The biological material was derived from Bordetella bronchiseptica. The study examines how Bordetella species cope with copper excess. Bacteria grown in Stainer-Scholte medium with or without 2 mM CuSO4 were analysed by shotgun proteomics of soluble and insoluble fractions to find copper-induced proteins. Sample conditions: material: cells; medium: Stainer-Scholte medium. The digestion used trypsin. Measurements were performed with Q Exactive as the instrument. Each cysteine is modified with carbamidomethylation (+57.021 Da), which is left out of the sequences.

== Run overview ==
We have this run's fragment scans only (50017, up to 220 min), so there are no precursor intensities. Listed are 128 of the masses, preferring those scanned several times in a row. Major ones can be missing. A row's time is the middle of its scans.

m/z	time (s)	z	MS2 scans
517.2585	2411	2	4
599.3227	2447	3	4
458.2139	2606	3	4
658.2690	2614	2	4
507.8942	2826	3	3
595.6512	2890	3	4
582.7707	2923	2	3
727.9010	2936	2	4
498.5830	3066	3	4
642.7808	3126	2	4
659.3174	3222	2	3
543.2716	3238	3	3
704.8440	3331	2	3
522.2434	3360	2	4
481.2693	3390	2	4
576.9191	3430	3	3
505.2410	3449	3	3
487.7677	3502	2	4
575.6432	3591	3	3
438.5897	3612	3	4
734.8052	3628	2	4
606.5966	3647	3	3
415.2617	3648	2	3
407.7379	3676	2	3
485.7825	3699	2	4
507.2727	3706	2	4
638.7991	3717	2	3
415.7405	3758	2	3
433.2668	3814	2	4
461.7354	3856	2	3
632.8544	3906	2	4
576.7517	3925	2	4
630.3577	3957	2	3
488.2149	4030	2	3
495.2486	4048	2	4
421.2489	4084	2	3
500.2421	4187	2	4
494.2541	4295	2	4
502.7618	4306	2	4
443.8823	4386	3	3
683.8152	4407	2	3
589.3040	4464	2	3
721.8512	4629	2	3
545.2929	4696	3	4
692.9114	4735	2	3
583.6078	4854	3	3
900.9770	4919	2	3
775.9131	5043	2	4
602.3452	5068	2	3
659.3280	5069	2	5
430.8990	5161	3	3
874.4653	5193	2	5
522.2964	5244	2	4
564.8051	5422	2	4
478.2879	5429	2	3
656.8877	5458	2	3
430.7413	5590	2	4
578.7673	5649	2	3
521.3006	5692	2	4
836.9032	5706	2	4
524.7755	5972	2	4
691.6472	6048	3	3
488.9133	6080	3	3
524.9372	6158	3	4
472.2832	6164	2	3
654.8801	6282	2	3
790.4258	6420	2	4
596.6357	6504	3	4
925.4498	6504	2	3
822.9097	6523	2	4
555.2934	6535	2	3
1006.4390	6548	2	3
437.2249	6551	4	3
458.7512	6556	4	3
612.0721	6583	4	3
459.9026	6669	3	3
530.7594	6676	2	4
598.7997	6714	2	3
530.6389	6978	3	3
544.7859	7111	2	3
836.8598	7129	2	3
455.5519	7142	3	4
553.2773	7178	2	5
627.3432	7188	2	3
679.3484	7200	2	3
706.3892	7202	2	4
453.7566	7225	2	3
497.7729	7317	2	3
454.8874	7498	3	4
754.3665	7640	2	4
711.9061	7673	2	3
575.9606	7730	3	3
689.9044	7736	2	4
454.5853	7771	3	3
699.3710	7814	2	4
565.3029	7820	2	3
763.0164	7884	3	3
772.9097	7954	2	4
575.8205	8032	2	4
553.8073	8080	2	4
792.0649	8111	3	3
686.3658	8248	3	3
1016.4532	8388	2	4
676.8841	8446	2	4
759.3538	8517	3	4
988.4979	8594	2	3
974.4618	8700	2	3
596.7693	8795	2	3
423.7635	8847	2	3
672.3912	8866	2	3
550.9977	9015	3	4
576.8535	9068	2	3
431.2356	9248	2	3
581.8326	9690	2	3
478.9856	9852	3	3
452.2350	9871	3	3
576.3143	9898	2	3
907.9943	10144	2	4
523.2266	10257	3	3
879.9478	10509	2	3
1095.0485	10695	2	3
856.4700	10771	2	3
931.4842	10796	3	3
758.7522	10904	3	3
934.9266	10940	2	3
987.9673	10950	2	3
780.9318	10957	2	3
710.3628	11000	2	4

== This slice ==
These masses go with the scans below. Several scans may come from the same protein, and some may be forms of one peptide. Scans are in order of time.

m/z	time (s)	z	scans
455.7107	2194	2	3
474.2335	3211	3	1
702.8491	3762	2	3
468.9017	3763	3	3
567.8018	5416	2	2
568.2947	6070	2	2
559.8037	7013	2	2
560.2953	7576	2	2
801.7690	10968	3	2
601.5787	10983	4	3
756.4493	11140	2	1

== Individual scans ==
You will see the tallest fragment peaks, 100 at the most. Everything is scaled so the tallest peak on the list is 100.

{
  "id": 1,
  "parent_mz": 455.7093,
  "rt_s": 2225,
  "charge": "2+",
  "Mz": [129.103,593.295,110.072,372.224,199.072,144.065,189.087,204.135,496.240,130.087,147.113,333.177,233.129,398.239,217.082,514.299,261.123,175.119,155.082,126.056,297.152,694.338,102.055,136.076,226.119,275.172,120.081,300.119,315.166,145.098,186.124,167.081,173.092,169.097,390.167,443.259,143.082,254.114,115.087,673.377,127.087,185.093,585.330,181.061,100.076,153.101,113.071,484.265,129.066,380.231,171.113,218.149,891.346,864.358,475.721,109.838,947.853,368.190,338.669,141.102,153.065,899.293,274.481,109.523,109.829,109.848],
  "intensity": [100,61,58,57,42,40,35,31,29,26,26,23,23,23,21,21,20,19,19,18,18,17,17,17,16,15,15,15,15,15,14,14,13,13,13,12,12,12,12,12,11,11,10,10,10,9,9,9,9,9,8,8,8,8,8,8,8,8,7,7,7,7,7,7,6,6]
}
Hits:
1. DTTPYEGK: 99%
Protein: 30S ribosomal protein S1 (rpsA, A0ABR4RBB5)
Interpreted peaks: 102.055 [E immonium]; 129.103 [y1-H2O]; 130.087 [y1-NH3]; 136.076 [Y immonium]; 147.113 [y1]; 186.124 [y2-H2O]; 189.087 [a2]; 199.072 [b2-H2O]; 204.135 [y2]; 217.082 [b2]; 297.152 [y5++]; 300.119 [b3-H2O]; 315.166 [y3-H2O]; 333.177 [y3]; 338.669 [y6-H2O++]; 390.167 [int(PYE)]; 496.240 [y4]; 593.295 [y5]; 694.338 [y6]
Looks chimeric with: KPATPPSTAAAPGAK (3+, m/z 455.59): 218.149 [y2]; 275.172 [y3]; 372.224 [y4]; 398.239 [b4]; 443.259 [y5]; 514.299 [y6]

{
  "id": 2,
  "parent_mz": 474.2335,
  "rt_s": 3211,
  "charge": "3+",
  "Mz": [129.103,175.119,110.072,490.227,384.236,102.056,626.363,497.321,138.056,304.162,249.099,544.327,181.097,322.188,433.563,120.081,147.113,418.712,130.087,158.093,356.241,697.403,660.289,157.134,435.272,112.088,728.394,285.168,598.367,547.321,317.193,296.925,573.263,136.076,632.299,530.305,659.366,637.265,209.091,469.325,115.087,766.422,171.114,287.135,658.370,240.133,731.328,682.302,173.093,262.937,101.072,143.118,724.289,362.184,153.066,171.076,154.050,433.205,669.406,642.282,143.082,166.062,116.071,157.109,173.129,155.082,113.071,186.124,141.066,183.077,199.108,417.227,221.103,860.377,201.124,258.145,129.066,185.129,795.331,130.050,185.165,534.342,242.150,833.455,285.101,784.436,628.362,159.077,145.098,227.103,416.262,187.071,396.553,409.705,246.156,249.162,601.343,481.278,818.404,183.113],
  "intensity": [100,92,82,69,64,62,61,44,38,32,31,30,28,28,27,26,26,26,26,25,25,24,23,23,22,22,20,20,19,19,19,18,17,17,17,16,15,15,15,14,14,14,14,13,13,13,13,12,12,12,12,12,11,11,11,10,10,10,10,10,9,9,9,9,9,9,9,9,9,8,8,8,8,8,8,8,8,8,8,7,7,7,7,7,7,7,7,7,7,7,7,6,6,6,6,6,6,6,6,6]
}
Hits:
1. RQVLEASM[Oxidation]GEER: 99%
Protein: 30S ribosomal protein S1 (rpsA, A0ABR4RBB5)
Interpreted peaks: 101.072 [Q immonium]; 102.056 [E immonium]; 112.088 [R-NH3 immonium]; 157.109 [y1-H2O]; 158.093 [y1-NH3]; 175.119 [y1]; 249.162 [b4++]; 285.168 [b2]; 287.135 [y2-NH3]; 304.162 [y2]; 356.241 [a3]; 384.236 [b3]; 433.205 [y3]; 469.325 [a4]; 490.227 [y4]; 497.321 [b4]; 573.263 [y5-CH4SO]; 598.367 [a5]; 626.363 [b5]; 637.265 [y5]; 669.406 [a6]; 697.403 [b6]; 724.289 [y6]; 766.422 [b7-H2O]; 784.436 [b7]; 795.331 [y7]; 860.377 [y8-CH4SO]

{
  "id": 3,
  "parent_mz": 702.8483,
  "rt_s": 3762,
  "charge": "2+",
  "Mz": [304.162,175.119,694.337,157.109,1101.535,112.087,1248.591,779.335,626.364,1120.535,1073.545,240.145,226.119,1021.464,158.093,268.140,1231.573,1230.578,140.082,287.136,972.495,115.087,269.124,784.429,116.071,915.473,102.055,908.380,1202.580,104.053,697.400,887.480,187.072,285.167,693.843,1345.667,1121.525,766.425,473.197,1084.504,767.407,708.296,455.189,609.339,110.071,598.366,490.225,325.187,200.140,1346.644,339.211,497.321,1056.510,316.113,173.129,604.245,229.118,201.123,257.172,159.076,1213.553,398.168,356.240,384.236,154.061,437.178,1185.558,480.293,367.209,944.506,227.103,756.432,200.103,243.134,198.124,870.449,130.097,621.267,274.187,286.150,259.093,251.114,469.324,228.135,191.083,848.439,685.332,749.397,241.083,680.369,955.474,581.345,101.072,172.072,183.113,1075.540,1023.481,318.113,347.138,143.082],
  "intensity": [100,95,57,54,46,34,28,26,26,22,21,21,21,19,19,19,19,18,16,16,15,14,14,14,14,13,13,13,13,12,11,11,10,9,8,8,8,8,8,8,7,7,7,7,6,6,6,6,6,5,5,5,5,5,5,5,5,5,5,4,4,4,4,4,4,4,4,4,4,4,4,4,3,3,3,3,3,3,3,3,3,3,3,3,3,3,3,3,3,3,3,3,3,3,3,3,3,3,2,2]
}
Relative to scan 2, this peptide measures about 16.00 Da lighter. The peaks in common include that scan's b3, b4, b5, b6, b7, y1, y2 and y4. Moved by the same mass: that scan's y5 to 621.267, y6 to 708.296, y7 to 779.335.
Hits:
1. RQVLEASMGEER: 99%
Protein: 30S ribosomal protein S1 (rpsA, A0ABR4RBB5)
Interpreted peaks: 101.072 [Q immonium]; 102.055 [E immonium]; 104.053 [M immonium]; 112.087 [R-NH3 immonium]; 157.109 [y1-H2O]; 158.093 [y1-NH3]; 159.076 [int(AS)]; 175.119 [y1]; 187.072 [int(GE)]; 200.140 [int(QV-CO)]; 228.135 [int(QV)]; 241.083 [int(EE-H2O)]; 243.134 [int(LE)]; 257.172 [a2]; 259.093 [int(EE)]; 268.140 [b2-NH3]; 285.167 [b2]; 286.150 [y2-H2O]; 287.136 [y2-NH3]; 304.162 [y2]; 316.113 [int(GEE)]; 318.113 [int(MGE)]; 347.138 [int(ASMG)]; 356.240 [a3]; 367.209 [b3-NH3]; 384.236 [b3]; 469.324 [a4]; 473.197 [y4-NH3]; 480.293 [b4-NH3]; 490.225 [y4]; 497.321 [b4]; 598.366 [a5]; 604.245 [y5-NH3]; 609.339 [b5-NH3]; 621.267 [y5]; 626.364 [b5]; 680.369 [b6-NH3]; 693.843 [parent-H2O++]; 694.337 [parent-NH3++]; 697.400 [b6]; 708.296 [y6]; 756.432 [a7]; 766.425 [b7-H2O]; 767.407 [b7-NH3]; 779.335 [y7]; 784.429 [b7]; 887.480 [a8]; 908.380 [y8]; 915.473 [b8]; 944.506 [a9]; 955.474 [b9-NH3]; 972.495 [b9]; 1021.464 [y9]; 1073.545 [a10]; 1084.504 [b10-NH3]; 1101.535 [b10]; 1120.535 [y10]; 1202.580 [a11]; 1213.553 [b11-NH3]; 1230.578 [b11]; 1231.573 [y11-NH3]; 1248.591 [y11]

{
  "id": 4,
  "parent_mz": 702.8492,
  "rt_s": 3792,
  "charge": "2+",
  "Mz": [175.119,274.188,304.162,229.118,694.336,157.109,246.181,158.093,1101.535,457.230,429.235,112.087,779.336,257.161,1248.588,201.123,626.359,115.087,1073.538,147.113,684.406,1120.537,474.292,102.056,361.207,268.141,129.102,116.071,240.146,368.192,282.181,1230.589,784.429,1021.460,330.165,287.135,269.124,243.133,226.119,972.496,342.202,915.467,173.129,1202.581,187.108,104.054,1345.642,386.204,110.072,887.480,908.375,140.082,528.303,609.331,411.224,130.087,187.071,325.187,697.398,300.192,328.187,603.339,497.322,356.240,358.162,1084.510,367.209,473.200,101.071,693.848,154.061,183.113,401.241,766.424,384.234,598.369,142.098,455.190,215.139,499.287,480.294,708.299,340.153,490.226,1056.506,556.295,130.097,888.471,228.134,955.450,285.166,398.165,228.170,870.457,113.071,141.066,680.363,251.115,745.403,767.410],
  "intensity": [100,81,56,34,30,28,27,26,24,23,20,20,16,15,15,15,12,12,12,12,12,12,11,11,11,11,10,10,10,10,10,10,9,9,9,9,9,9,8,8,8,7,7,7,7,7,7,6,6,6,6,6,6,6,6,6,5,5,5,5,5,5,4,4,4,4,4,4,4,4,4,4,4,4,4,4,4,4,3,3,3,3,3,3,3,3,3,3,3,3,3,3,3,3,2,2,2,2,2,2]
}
Same precursor as scan 3. The peaks in common include scan 3's y2, y4, y6, y7, y8, y9, y10 and y11.
Hits:
1. RQVLEASMGEER: 99%
Protein: 30S ribosomal protein S1 (rpsA, A0ABR4RBB5)
Interpreted peaks: 101.071 [Q immonium]; 102.056 [E immonium]; 104.054 [M immonium]; 112.087 [R-NH3 immonium]; 157.109 [y1-H2O]; 158.093 [y1-NH3]; 175.119 [y1]; 187.071 [int(GE)]; 215.139 [int(LE-CO)]; 228.134 [int(QV)]; 243.133 [int(LE)]; 268.141 [b2-NH3]; 285.166 [b2]; 287.135 [y2-NH3]; 304.162 [y2]; 342.202 [int(VLE)]; 356.240 [a3]; 367.209 [b3-NH3]; 384.234 [b3]; 473.200 [y4-NH3]; 480.294 [b4-NH3]; 490.226 [y4]; 497.322 [b4]; 598.369 [a5]; 609.331 [b5-NH3]; 626.359 [b5]; 680.363 [b6-NH3]; 693.848 [parent-H2O++]; 694.336 [parent-NH3++]; 697.398 [b6]; 708.299 [y6]; 766.424 [b7-H2O]; 767.410 [b7-NH3]; 779.336 [y7]; 784.429 [b7]; 887.480 [a8]; 908.375 [y8]; 915.467 [b8]; 972.496 [b9]; 1021.460 [y9]; 1073.538 [a10]; 1084.510 [b10-NH3]; 1101.535 [b10]; 1120.537 [y10]; 1202.581 [a11]; 1230.589 [b11]; 1248.588 [y11]

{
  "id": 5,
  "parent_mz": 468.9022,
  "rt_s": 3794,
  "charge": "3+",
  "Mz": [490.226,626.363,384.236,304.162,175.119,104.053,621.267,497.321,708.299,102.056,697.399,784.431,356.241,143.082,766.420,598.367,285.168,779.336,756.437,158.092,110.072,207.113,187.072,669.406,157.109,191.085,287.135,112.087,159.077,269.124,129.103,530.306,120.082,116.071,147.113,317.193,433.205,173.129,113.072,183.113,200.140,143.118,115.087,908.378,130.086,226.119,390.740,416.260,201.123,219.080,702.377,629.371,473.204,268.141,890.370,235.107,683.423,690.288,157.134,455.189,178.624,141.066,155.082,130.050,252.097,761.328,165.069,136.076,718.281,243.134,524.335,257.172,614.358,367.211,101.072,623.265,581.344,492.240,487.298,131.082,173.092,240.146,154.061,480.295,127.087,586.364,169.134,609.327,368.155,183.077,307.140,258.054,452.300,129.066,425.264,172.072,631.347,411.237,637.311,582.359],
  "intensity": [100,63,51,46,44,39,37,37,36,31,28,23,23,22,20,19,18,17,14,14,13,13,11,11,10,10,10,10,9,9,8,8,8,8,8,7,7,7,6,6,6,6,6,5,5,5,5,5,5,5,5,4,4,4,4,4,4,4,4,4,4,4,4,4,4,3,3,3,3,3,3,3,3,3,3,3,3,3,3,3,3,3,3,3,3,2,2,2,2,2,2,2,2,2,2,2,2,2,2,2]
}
The same neutral mass as scan 4, in a different charge state and at about the same time. Recurring here: that scan's b6, b7, y1, y2, y4, y6, y7 and y8.
Hits:
1. RQVLEASMGEER: 99%
Protein: 30S ribosomal protein S1 (rpsA, A0ABR4RBB5)
Interpreted peaks: 101.072 [Q immonium]; 102.056 [E immonium]; 104.053 [M immonium]; 112.087 [R-NH3 immonium]; 131.082 [int(AS-CO)]; 141.066 [int(AS-H2O)]; 157.109 [y1-H2O]; 158.092 [y1-NH3]; 159.077 [int(AS)]; 175.119 [y1]; 187.072 [int(GE)]; 191.085 [int(SM-CO)]; 219.080 [int(SM)]; 243.134 [int(LE)]; 257.172 [a2]; 268.141 [b2-NH3]; 285.168 [b2]; 287.135 [y2-NH3]; 304.162 [y2]; 356.241 [a3]; 367.211 [b3-NH3]; 384.236 [b3]; 433.205 [y3]; 473.204 [y4-NH3]; 480.295 [b4-NH3]; 490.226 [y4]; 497.321 [b4]; 598.367 [a5]; 621.267 [y5]; 626.363 [b5]; 669.406 [a6]; 690.288 [y6-H2O]; 697.399 [b6]; 708.299 [y6]; 756.437 [a7]; 761.328 [y7-H2O]; 766.420 [b7-H2O]; 779.336 [y7]; 784.431 [b7]; 890.370 [y8-H2O]; 908.378 [y8]

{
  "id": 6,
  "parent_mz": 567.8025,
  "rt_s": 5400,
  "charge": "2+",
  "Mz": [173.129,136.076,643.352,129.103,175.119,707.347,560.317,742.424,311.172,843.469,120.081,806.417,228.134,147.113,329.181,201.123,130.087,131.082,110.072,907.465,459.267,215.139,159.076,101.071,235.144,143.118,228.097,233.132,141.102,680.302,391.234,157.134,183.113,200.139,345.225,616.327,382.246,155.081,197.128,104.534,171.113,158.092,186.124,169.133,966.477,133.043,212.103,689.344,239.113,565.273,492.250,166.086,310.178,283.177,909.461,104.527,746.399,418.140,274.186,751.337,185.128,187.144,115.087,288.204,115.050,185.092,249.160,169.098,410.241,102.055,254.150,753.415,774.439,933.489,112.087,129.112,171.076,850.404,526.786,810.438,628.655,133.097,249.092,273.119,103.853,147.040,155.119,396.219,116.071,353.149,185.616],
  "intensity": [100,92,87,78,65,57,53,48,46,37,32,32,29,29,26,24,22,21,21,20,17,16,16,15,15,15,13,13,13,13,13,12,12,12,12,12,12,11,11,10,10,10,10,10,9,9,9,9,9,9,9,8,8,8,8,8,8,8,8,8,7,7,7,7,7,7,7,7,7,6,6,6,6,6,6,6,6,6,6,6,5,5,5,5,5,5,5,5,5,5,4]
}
Hits:
1. GGLTVM[Oxidation]TNGIR: 99%
Protein: 30S ribosomal protein S1 (rpsA, A0ABR4RBB5)
Interpreted peaks: 112.087 [R-NH3 immonium]; 115.050 [b2]; 129.112 [R immonium]; 158.092 [y1-NH3]; 175.119 [y1]; 200.139 [a3]; 228.134 [b3]; 273.119 [int(TNG)]; 288.204 [y2]; 311.172 [b4-H2O]; 329.181 [b4]; 345.225 [y3]; 410.241 [b5-H2O]; 459.267 [y4]; 560.317 [y5]; 643.352 [y6-CH4SO]; 689.344 [y6-H2O]; 707.347 [y6]; 742.424 [y7-CH4SO]; 806.417 [y7]; 843.469 [y8-CH4SO]; 907.465 [y8]

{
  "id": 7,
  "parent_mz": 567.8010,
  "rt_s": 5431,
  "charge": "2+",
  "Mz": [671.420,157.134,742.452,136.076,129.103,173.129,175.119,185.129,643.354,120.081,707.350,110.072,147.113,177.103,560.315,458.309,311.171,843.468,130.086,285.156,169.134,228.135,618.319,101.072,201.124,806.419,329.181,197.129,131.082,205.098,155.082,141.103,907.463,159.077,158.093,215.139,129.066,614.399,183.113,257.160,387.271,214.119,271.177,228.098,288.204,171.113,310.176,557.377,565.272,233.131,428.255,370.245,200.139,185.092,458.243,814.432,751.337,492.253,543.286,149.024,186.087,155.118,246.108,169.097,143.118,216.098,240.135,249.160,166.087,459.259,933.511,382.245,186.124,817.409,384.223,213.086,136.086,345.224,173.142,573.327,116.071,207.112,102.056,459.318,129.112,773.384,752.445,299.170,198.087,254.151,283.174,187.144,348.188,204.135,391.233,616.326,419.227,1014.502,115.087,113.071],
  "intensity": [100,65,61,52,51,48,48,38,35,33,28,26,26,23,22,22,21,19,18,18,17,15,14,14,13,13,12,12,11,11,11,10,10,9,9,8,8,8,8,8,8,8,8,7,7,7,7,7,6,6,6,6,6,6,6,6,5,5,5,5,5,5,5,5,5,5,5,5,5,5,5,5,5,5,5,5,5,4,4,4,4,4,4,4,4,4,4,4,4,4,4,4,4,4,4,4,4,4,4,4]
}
The same precursor as scan 6. Recurring here: that scan's b4, y1, y2, y3, y5, y6, y7 and y8.
Hits:
1. GGLTVM[Oxidation]TNGIR: 99%
Protein: 30S ribosomal protein S1 (rpsA, A0ABR4RBB5)
Interpreted peaks: 129.112 [R immonium]; 158.093 [y1-NH3]; 175.119 [y1]; 200.139 [a3]; 228.135 [b3]; 271.177 [y2-NH3]; 288.204 [y2]; 311.171 [b4-H2O]; 329.181 [b4]; 345.224 [y3]; 428.255 [b5]; 543.286 [y5-NH3]; 560.315 [y5]; 643.354 [y6-CH4SO]; 707.350 [y6]; 806.419 [y7]; 843.468 [y8-CH4SO]; 907.463 [y8]

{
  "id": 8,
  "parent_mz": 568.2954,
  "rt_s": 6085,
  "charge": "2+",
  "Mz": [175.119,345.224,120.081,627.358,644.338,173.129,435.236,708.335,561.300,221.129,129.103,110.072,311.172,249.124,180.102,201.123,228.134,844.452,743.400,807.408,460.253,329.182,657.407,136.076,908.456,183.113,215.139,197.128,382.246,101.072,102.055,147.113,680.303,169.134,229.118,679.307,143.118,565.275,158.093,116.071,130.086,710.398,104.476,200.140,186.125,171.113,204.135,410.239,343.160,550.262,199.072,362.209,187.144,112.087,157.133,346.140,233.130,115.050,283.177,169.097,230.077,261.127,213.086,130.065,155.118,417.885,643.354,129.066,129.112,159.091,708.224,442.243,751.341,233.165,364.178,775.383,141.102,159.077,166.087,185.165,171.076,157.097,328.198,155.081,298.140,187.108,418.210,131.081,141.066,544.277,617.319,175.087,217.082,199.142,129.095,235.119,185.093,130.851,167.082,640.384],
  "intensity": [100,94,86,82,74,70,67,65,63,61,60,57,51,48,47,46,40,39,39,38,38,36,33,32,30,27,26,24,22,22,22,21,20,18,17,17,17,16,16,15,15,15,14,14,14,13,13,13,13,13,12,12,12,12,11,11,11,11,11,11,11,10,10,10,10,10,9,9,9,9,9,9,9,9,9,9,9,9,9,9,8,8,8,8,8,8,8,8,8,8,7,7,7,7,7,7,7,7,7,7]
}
Relative to scan 6, the neutral mass is about 0.99 Da heavier. The peaks in common include scan 6's b2, b3, b4, y1 and y3. Moved by the same mass: scan 6's y4 to 460.253, y5 to 561.300, y6 to 708.335, y7 to 807.408, y8 to 908.456.
Hits:
1. GGLTVM[Oxidation]TN[Deamidated]GIR: 99%
Protein: 30S ribosomal protein S1 (rpsA, A0ABR4RBB5)
Interpreted peaks: 112.087 [R-NH3 immonium]; 115.050 [b2]; 158.093 [y1-NH3]; 175.119 [y1]; 200.140 [a3]; 228.134 [b3]; 311.172 [b4-H2O]; 328.198 [y3-NH3]; 329.182 [b4]; 345.224 [y3]; 410.239 [b5-H2O]; 442.243 [y4-H2O]; 460.253 [y4]; 544.277 [y5-NH3]; 561.300 [y5]; 644.338 [y6-CH4SO]; 708.335 [y6]; 743.400 [y7-CH4SO]; 807.408 [y7]; 844.452 [y8-CH4SO]; 908.456 [y8]

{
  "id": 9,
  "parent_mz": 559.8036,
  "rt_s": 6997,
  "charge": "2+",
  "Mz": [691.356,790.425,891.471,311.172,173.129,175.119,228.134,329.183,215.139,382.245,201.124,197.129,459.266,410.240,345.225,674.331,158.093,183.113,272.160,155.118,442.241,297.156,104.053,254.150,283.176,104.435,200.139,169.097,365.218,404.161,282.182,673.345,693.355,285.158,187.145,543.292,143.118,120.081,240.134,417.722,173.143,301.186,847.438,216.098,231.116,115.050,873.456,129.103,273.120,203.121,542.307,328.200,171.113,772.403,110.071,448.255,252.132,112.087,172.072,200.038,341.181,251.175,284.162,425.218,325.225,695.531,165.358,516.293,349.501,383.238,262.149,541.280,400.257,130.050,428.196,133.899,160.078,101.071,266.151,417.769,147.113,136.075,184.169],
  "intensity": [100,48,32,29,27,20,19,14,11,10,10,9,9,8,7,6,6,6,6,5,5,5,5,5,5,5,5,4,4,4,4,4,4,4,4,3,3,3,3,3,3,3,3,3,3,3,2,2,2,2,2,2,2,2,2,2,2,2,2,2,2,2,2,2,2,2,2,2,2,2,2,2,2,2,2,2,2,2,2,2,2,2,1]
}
Compared with scan 7, the neutral mass is about 15.99 Da lighter. Recurring here: that scan's b3, b4, y1 and y3. Shifted by that mass: scan 7's y6 to 691.356, y7 to 790.425, y8 to 891.471.
Hits:
1. GGLTVMTNGIR: 99%
Protein: 30S ribosomal protein S1 (rpsA, A0ABR4RBB5)
Interpreted peaks: 104.053 [M immonium]; 112.087 [R-NH3 immonium]; 115.050 [b2]; 143.118 [int(GL-CO)]; 158.093 [y1-NH3]; 171.113 [int(GL)]; 172.072 [int(NG)]; 173.129 [int(TV-CO)]; 175.119 [y1]; 183.113 [int(TV-H2O)]; 187.145 [int(LT-CO)]; 197.129 [int(LT-H2O)]; 200.139 [a3]; 201.124 [int(TV)]; 203.121 [int(VM-CO)]; 215.139 [int(LT)]; 216.098 [int(TN)]; 228.134 [b3]; 231.116 [int(VM)]; 254.150 [int(GLT-H2O)]; 272.160 [int(GLT)]; 273.120 [int(TNG)]; 285.158 [int(NGI)]; 301.186 [a4]; 311.172 [b4-H2O]; 328.200 [y3-NH3]; 329.183 [b4]; 345.225 [y3]; 404.161 [int(MTNG)]; 410.240 [b5-H2O]; 442.241 [y4-NH3]; 459.266 [y4]; 541.280 [b6-H2O]; 542.307 [y5-H2O]; 543.292 [y5-NH3]; 673.345 [y6-H2O]; 674.331 [y6-NH3]; 691.356 [y6]; 790.425 [y7]; 873.456 [y8-H2O]; 891.471 [y8]

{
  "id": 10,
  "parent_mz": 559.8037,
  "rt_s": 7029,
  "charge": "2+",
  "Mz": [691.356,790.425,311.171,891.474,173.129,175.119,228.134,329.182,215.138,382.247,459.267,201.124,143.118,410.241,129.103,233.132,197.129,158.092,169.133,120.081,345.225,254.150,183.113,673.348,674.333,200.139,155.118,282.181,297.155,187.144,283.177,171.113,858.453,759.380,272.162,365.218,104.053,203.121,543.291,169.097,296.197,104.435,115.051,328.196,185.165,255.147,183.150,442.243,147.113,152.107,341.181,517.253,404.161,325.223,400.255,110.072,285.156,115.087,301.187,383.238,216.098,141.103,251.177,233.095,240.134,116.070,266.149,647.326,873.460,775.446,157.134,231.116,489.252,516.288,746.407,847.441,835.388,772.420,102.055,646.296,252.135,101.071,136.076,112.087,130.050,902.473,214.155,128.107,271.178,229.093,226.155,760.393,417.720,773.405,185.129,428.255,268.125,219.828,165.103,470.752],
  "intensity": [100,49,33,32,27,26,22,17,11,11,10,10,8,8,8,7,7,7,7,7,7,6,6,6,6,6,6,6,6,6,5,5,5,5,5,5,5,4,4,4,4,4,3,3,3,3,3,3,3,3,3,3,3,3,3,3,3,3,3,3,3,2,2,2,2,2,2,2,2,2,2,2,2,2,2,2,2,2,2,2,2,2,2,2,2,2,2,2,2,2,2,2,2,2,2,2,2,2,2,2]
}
The same precursor as scan 9. Shared peaks include scan 9's b3, b4, y1, y3, y4, y6, y7 and y8.
Hits:
1. GGLTVMTNGIR: 99%
Protein: 30S ribosomal protein S1 (rpsA, A0ABR4RBB5)
Interpreted peaks: 104.053 [M immonium]; 112.087 [R-NH3 immonium]; 115.051 [b2]; 143.118 [int(GL-CO)]; 158.092 [y1-NH3]; 171.113 [int(GL)]; 173.129 [int(TV-CO)]; 175.119 [y1]; 183.113 [int(TV-H2O)]; 187.144 [int(LT-CO)]; 197.129 [int(LT-H2O)]; 200.139 [a3]; 201.124 [int(TV)]; 203.121 [int(VM-CO)]; 215.138 [int(LT)]; 216.098 [int(TN)]; 228.134 [b3]; 231.116 [int(VM)]; 233.095 [int(MT)]; 254.150 [int(GLT-H2O)]; 271.178 [y2-NH3]; 272.162 [int(GLT)]; 285.156 [int(NGI)]; 301.187 [a4]; 311.171 [b4-H2O]; 328.196 [y3-NH3]; 329.182 [b4]; 345.225 [y3]; 400.255 [a5]; 404.161 [int(MTNG)]; 410.241 [b5-H2O]; 428.255 [b5]; 442.243 [y4-NH3]; 459.267 [y4]; 543.291 [y5-NH3]; 673.348 [y6-H2O]; 674.333 [y6-NH3]; 691.356 [y6]; 772.420 [y7-H2O]; 773.405 [y7-NH3]; 790.425 [y7]; 873.460 [y8-H2O]; 891.474 [y8]

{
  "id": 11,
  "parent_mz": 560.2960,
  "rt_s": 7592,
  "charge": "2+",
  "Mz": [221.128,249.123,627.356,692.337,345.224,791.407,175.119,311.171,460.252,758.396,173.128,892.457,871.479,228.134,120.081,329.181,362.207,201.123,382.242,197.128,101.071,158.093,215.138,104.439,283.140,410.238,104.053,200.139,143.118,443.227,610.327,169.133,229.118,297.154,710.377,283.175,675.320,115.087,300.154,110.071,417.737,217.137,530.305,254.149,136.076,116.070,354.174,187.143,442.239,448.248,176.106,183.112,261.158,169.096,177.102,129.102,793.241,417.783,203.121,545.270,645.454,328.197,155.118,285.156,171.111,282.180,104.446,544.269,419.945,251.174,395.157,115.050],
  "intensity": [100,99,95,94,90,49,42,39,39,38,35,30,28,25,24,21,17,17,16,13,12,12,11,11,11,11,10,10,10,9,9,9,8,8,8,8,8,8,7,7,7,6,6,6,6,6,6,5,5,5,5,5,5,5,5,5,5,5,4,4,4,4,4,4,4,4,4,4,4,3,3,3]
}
Compared with scan 10, the neutral mass is about 0.98 Da heavier. The peaks in common include scan 10's b2, b3, b4, y1 and y3. Moved by the same mass: that scan's y4 to 460.252, y6 to 692.337, y7 to 791.407, y8 to 892.457.
Hits:
1. GGLTVMTN[Deamidated]GIR: 99%
Protein: 30S ribosomal protein S1 (rpsA, A0ABR4RBB5)
Interpreted peaks: 104.053 [M immonium]; 115.050 [b2]; 143.118 [int(GL-CO)]; 158.093 [y1-NH3]; 171.111 [int(GL)]; 173.128 [int(TV-CO)]; 175.119 [y1]; 183.112 [int(TV-H2O)]; 187.143 [int(LT-CO)]; 197.128 [int(LT-H2O)]; 200.139 [a3]; 201.123 [int(TV)]; 215.138 [int(LT)]; 228.134 [b3]; 311.171 [b4-H2O]; 328.197 [y3-NH3]; 329.181 [b4]; 345.224 [y3]; 410.238 [b5-H2O]; 442.239 [y4-H2O]; 443.227 [y4-NH3]; 460.252 [y4]; 544.269 [y5-NH3]; 692.337 [y6]; 791.407 [y7]; 892.457 [y8]

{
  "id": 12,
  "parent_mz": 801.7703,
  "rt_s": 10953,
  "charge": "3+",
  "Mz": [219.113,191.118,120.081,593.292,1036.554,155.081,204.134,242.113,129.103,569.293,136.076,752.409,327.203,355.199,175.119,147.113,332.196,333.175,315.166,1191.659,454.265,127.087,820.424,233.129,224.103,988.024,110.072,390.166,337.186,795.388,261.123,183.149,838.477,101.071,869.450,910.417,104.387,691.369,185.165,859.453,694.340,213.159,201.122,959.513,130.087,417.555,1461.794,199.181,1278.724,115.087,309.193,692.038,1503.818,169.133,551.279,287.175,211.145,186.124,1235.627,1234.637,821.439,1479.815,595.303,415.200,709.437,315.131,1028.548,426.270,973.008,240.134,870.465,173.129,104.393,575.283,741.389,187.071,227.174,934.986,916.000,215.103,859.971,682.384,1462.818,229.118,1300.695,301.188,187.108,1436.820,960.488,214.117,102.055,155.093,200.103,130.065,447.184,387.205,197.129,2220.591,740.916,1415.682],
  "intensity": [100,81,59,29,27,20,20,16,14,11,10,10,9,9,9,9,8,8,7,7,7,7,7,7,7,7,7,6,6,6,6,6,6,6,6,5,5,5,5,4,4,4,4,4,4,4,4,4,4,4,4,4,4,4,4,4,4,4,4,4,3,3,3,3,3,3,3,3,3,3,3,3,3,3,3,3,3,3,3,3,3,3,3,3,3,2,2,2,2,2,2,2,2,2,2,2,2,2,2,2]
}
Compared with scan 1, this peptide measures about 1492.89 Da heavier. The peaks in common include that scan's y1, y2, y3, y5 and y6.
Hits:
1. AFLPGSLVDLRPVKDTTPYEGK: 99%
Protein: 30S ribosomal protein S1 (rpsA, A0ABR4RBB5)
Interpreted peaks: 102.055 [E immonium]; 120.081 [F immonium]; 127.087 [int(PG-CO)]; 129.103 [y1-H2O]; 130.087 [y1-NH3]; 136.076 [Y immonium]; 147.113 [y1]; 155.081 [int(PG)]; 169.133 [int(PV-CO)]; 173.129 [int(SL-CO)]; 183.149 [int(LP-CO)]; 185.165 [int(LV-CO)]; 186.124 [y2-H2O]; 187.071 [int(EG)]; 187.108 [y2-NH3]; 191.118 [a2]; 197.129 [int(PV)]; 201.122 [int(SL)]; 204.134 [y2]; 211.145 [int(LP)]; 213.159 [int(LV)]; 215.103 [int(VD)]; 219.113 [b2]; 224.103 [int(PGS-H2O)]; 229.118 [int(DL)]; 233.129 [int(PY-CO)]; 242.113 [int(PGS)]; 261.123 [int(PY)]; 315.166 [y3-H2O]; 332.196 [b3]; 333.175 [y3]; 355.199 [int(LPGS)]; 390.166 [int(PYE)]; 447.184 [int(PYEG)]; 454.265 [int(PGSLV)]; 569.293 [y10++]; 575.283 [y5-H2O]; 593.292 [y5]; 691.369 [y19+++]; 694.340 [y6]; 752.409 [y13++]; 795.388 [y7]; 859.453 [y15++]; 910.417 [y8]; 916.000 [y16++]; 959.513 [y17++]; 988.024 [y18++]; 1036.554 [y19++]; 1234.637 [y11]; 1503.818 [y13]

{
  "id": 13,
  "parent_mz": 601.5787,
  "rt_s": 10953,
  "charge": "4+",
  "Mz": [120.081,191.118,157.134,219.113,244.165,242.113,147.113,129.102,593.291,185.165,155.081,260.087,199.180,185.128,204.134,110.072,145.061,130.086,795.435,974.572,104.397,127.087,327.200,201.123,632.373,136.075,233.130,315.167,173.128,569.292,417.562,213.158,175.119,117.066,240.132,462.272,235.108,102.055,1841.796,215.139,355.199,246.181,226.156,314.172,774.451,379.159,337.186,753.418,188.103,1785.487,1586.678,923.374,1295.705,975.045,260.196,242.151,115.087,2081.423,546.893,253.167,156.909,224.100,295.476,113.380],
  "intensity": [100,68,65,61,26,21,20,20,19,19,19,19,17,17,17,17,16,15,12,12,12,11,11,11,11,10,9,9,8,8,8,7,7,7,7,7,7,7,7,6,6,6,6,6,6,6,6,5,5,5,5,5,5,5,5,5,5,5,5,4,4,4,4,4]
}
Same neutral mass as scan 12, at another charge and at about the same time. The peaks in common include scan 12's b2, y1, y2, y5 and y10++.
Hits:
1. AFLPGSLVDLRPVKDTTPYEGK: 60%
Protein: 30S ribosomal protein S1 (rpsA, A0ABR4RBB5), if the peptide is right
Interpreted peaks: 102.055 [E immonium]; 120.081 [F immonium]; 129.102 [y1-H2O]; 130.086 [y1-NH3]; 136.075 [Y immonium]; 147.113 [y1]; 191.118 [a2]; 204.134 [y2]; 219.113 [b2]; 224.100 [int(PGS-H2O)]; 242.113 [int(PGS)]; 315.167 [y3-H2O]; 355.199 [int(LPGS)]; 569.292 [y10++]; 593.291 [y5]
Looks chimeric with: SGDFYGIAFPK (2+, m/z 601.30): 145.061 [b2]; 244.165 [y2]; 260.087 [b3]; 462.272 [y4]; 632.373 [y6]; 795.435 [y7]

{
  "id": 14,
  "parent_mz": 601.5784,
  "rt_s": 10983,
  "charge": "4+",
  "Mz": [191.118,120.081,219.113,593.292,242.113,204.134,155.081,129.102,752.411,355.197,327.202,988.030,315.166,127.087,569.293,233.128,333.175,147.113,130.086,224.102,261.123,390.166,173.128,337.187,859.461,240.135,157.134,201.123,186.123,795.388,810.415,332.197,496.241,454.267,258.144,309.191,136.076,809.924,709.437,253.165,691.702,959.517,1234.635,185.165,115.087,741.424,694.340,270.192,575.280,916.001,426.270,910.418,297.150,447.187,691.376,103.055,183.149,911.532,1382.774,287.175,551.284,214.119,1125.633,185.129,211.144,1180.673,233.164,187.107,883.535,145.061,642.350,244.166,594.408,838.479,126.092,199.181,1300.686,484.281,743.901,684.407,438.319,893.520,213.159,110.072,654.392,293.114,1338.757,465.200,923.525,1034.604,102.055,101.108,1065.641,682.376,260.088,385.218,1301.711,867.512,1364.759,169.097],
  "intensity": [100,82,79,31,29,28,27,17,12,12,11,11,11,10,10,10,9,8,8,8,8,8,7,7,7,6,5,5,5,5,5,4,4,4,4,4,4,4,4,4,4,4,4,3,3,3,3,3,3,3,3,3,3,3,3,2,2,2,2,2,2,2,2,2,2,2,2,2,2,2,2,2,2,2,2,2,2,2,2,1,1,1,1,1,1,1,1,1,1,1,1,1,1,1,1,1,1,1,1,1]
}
The same neutral mass as scan 12, at another charge. Recurring here: scan 12's y10++, y11, y13++, y15++, y16++, y17++, y18++ and y19+++.
Hits:
1. AFLPGSLVDLRPVKDTTPYEGK: 99%
Protein: 30S ribosomal protein S1 (rpsA, A0ABR4RBB5)
Interpreted peaks: 101.108 [K immonium]; 102.055 [E immonium]; 120.081 [F immonium]; 127.087 [int(PG-CO)]; 129.102 [y1-H2O]; 130.086 [y1-NH3]; 136.076 [Y immonium]; 145.061 [int(GS)]; 147.113 [y1]; 155.081 [int(PG)]; 173.128 [int(SL-CO)]; 183.149 [int(LP-CO)]; 185.165 [int(LV-CO)]; 186.123 [y2-H2O]; 187.107 [y2-NH3]; 191.118 [a2]; 201.123 [int(SL)]; 204.134 [y2]; 211.144 [int(LP)]; 213.159 [int(LV)]; 219.113 [b2]; 224.102 [int(PGS-H2O)]; 233.128 [int(PY-CO)]; 240.135 [int(GSL-H2O)]; 242.113 [int(PGS)]; 258.144 [int(GSL)]; 261.123 [int(PY)]; 270.192 [int(LR)]; 293.114 [int(YE)]; 297.150 [y5++]; 315.166 [y3-H2O]; 332.197 [b3]; 333.175 [y3]; 355.197 [int(LPGS)]; 385.218 [int(DLR)]; 390.166 [int(PYE)]; 447.187 [int(PYEG)]; 454.267 [int(PGSLV)]; 496.241 [y4]; 569.293 [y10++]; 575.280 [y5-H2O]; 593.292 [y5]; 642.350 [int(PVKDTT)]; 691.376 [y19+++]; 694.340 [y6]; 743.901 [y13-NH3++]; 752.411 [y13++]; 795.388 [y7]; 809.924 [y14++]; 859.461 [y15++]; 910.418 [y8]; 916.001 [y16++]; 959.517 [y17++]; 988.030 [y18++]; 1234.635 [y11]

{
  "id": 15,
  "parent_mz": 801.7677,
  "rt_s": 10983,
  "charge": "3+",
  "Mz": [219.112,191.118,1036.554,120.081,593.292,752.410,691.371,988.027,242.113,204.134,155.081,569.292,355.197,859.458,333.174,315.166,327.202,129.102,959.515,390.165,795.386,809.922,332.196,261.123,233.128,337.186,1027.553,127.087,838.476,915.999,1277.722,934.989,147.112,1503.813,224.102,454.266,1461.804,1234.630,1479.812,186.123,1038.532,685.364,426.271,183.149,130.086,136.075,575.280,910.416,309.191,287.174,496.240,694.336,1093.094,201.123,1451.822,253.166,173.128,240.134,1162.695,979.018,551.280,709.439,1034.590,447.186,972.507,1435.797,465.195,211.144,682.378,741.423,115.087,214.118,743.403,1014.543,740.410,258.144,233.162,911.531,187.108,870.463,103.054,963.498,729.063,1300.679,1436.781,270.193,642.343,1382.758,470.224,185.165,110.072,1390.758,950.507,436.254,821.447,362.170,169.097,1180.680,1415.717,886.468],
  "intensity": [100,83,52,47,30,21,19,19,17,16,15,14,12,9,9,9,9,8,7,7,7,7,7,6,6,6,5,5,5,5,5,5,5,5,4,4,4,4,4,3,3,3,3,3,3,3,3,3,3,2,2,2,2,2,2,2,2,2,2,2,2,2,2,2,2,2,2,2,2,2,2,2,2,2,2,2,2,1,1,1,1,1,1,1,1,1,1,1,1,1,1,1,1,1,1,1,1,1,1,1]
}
Same neutral mass as scan 14, in a different charge state and at about the same time. Recurring here: that scan's y11, y13++, y14++, y15++, y16++, y17++, y18++ and y19+++.
Hits:
1. AFLPGSLVDLRPVKDTTPYEGK: 99%
Protein: 30S ribosomal protein S1 (rpsA, A0ABR4RBB5)
Interpreted peaks: 120.081 [F immonium]; 127.087 [int(PG-CO)]; 129.102 [y1-H2O]; 130.086 [y1-NH3]; 136.075 [Y immonium]; 147.112 [y1]; 155.081 [int(PG)]; 173.128 [int(SL-CO)]; 183.149 [int(LP-CO)]; 186.123 [y2-H2O]; 187.108 [y2-NH3]; 191.118 [a2]; 201.123 [int(SL)]; 204.134 [y2]; 211.144 [int(LP)]; 219.112 [b2]; 224.102 [int(PGS-H2O)]; 233.128 [int(PY-CO)]; 240.134 [int(GSL-H2O)]; 242.113 [int(PGS)]; 258.144 [int(GSL)]; 261.123 [int(PY)]; 270.193 [int(LR)]; 315.166 [y3-H2O]; 332.196 [b3]; 333.174 [y3]; 355.197 [int(LPGS)]; 362.170 [int(TPY)]; 390.165 [int(PYE)]; 447.186 [int(PYEG)]; 454.266 [int(PGSLV)]; 496.240 [y4]; 569.292 [y10++]; 575.280 [y5-H2O]; 593.292 [y5]; 642.343 [int(PVKDTT)]; 691.371 [y19+++]; 694.336 [y6]; 729.063 [y20+++]; 743.403 [y13-H2O++]; 752.410 [y13++]; 795.386 [y7]; 809.922 [y14++]; 859.458 [y15++]; 910.416 [y8]; 915.999 [y16++]; 950.507 [y17-H2O++]; 959.515 [y17++]; 979.018 [y18-H2O++]; 988.027 [y18++]; 1027.553 [b19-NH3++]; 1036.554 [y19++]; 1093.094 [y20++]; 1234.630 [y11]; 1503.813 [y13]

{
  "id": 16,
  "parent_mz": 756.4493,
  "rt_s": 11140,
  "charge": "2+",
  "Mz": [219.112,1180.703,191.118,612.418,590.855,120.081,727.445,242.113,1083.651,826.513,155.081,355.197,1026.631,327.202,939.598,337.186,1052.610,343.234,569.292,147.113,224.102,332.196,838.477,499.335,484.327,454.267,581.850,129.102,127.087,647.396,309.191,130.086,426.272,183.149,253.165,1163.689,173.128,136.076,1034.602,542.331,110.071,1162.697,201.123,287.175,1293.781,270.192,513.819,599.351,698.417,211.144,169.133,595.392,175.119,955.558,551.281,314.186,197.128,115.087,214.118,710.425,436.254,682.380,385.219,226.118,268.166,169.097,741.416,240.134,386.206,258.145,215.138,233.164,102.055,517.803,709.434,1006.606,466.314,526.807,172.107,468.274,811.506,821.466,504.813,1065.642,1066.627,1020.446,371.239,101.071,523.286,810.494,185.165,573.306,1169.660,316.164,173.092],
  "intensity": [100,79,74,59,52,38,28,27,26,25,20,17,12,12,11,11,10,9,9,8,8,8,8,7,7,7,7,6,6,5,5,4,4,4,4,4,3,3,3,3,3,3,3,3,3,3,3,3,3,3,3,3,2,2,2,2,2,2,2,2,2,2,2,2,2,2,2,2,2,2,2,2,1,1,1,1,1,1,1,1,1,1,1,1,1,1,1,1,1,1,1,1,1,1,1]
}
Against scan 15, the neutral mass is about 891.40 Da lighter. Shared peaks include scan 15's b2, b3 and y1. Shifted by that mass, divided by the ion's charge: scan 15's y11 to 343.234 (y3 here), y13 to 612.418 (y5 here), y17++ to 513.819 (y9++ here), y18++ to 542.331 (y10++ here), y19++ to 590.855 (y11++ here).
Hits:
1. AFLPGSLVDLRPVK: 99%
Protein: 30S ribosomal protein S1 (rpsA, A0ABR4RBB5)
Interpreted peaks: 120.081 [F immonium]; 127.087 [int(PG-CO)]; 129.102 [y1-H2O]; 130.086 [y1-NH3]; 147.113 [y1]; 155.081 [int(PG)]; 169.133 [int(PV-CO)]; 173.128 [int(SL-CO)]; 183.149 [int(LP-CO)]; 191.118 [a2]; 197.128 [int(PV)]; 201.123 [int(SL)]; 211.144 [int(LP)]; 219.112 [b2]; 224.102 [int(PGS-H2O)]; 240.134 [int(GSL-H2O)]; 242.113 [int(PGS)]; 258.145 [int(GSL)]; 268.166 [int(LPG)]; 270.192 [int(LR)]; 314.186 [b3-H2O]; 332.196 [b3]; 343.234 [y3]; 355.197 [int(LPGS)]; 385.219 [int(DLR)]; 454.267 [int(PGSLV)]; 466.314 [int(LRPV)]; 499.335 [y4]; 504.813 [y9-H2O++]; 513.819 [y9++]; 542.331 [y10++]; 569.292 [int(PGSLVD)]; 573.306 [b6]; 581.850 [y11-H2O++]; 590.855 [y11++]; 595.392 [y5-NH3]; 612.418 [y5]; 647.396 [y12++]; 709.434 [y6-H2O]; 710.425 [y6-NH3]; 727.445 [y6]; 826.513 [y7]; 939.598 [y8]; 1026.631 [y9]; 1065.642 [y10-H2O]; 1066.627 [y10-NH3]; 1083.651 [y10]; 1162.697 [y11-H2O]; 1169.660 [b11]; 1180.703 [y11]; 1293.781 [y12]

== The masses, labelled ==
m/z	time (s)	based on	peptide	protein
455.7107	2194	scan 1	DTTPYEGK	rpsA
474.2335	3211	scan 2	RQVLEASM[Oxidation]GEER	rpsA
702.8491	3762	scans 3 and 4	RQVLEASMGEER	rpsA
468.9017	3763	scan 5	RQVLEASMGEER	rpsA
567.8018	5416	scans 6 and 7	GGLTVM[Oxidation]TNGIR	rpsA
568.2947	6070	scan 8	GGLTVM[Oxidation]TN[Deamidated]GIR	rpsA
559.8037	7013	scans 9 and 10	GGLTVMTNGIR	rpsA
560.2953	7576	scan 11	GGLTVMTN[Deamidated]GIR	rpsA
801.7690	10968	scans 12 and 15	AFLPGSLVDLRPVKDTTPYEGK	rpsA
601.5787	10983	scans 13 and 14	AFLPGSLVDLRPVKDTTPYEGK	rpsA
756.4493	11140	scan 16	AFLPGSLVDLRPVK	rpsA

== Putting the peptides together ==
- Scans 1, 2, 3, 4, 5, 6, 7, 8, 9, 10, 11, 12, 14, 15 and 16: 5 peptides of 30S ribosomal protein S1 (rpsA, A0ABR4RBB5). These scans cover residues 128-160 and 181-192 of its 571 residues. Scan 13 may belong here too.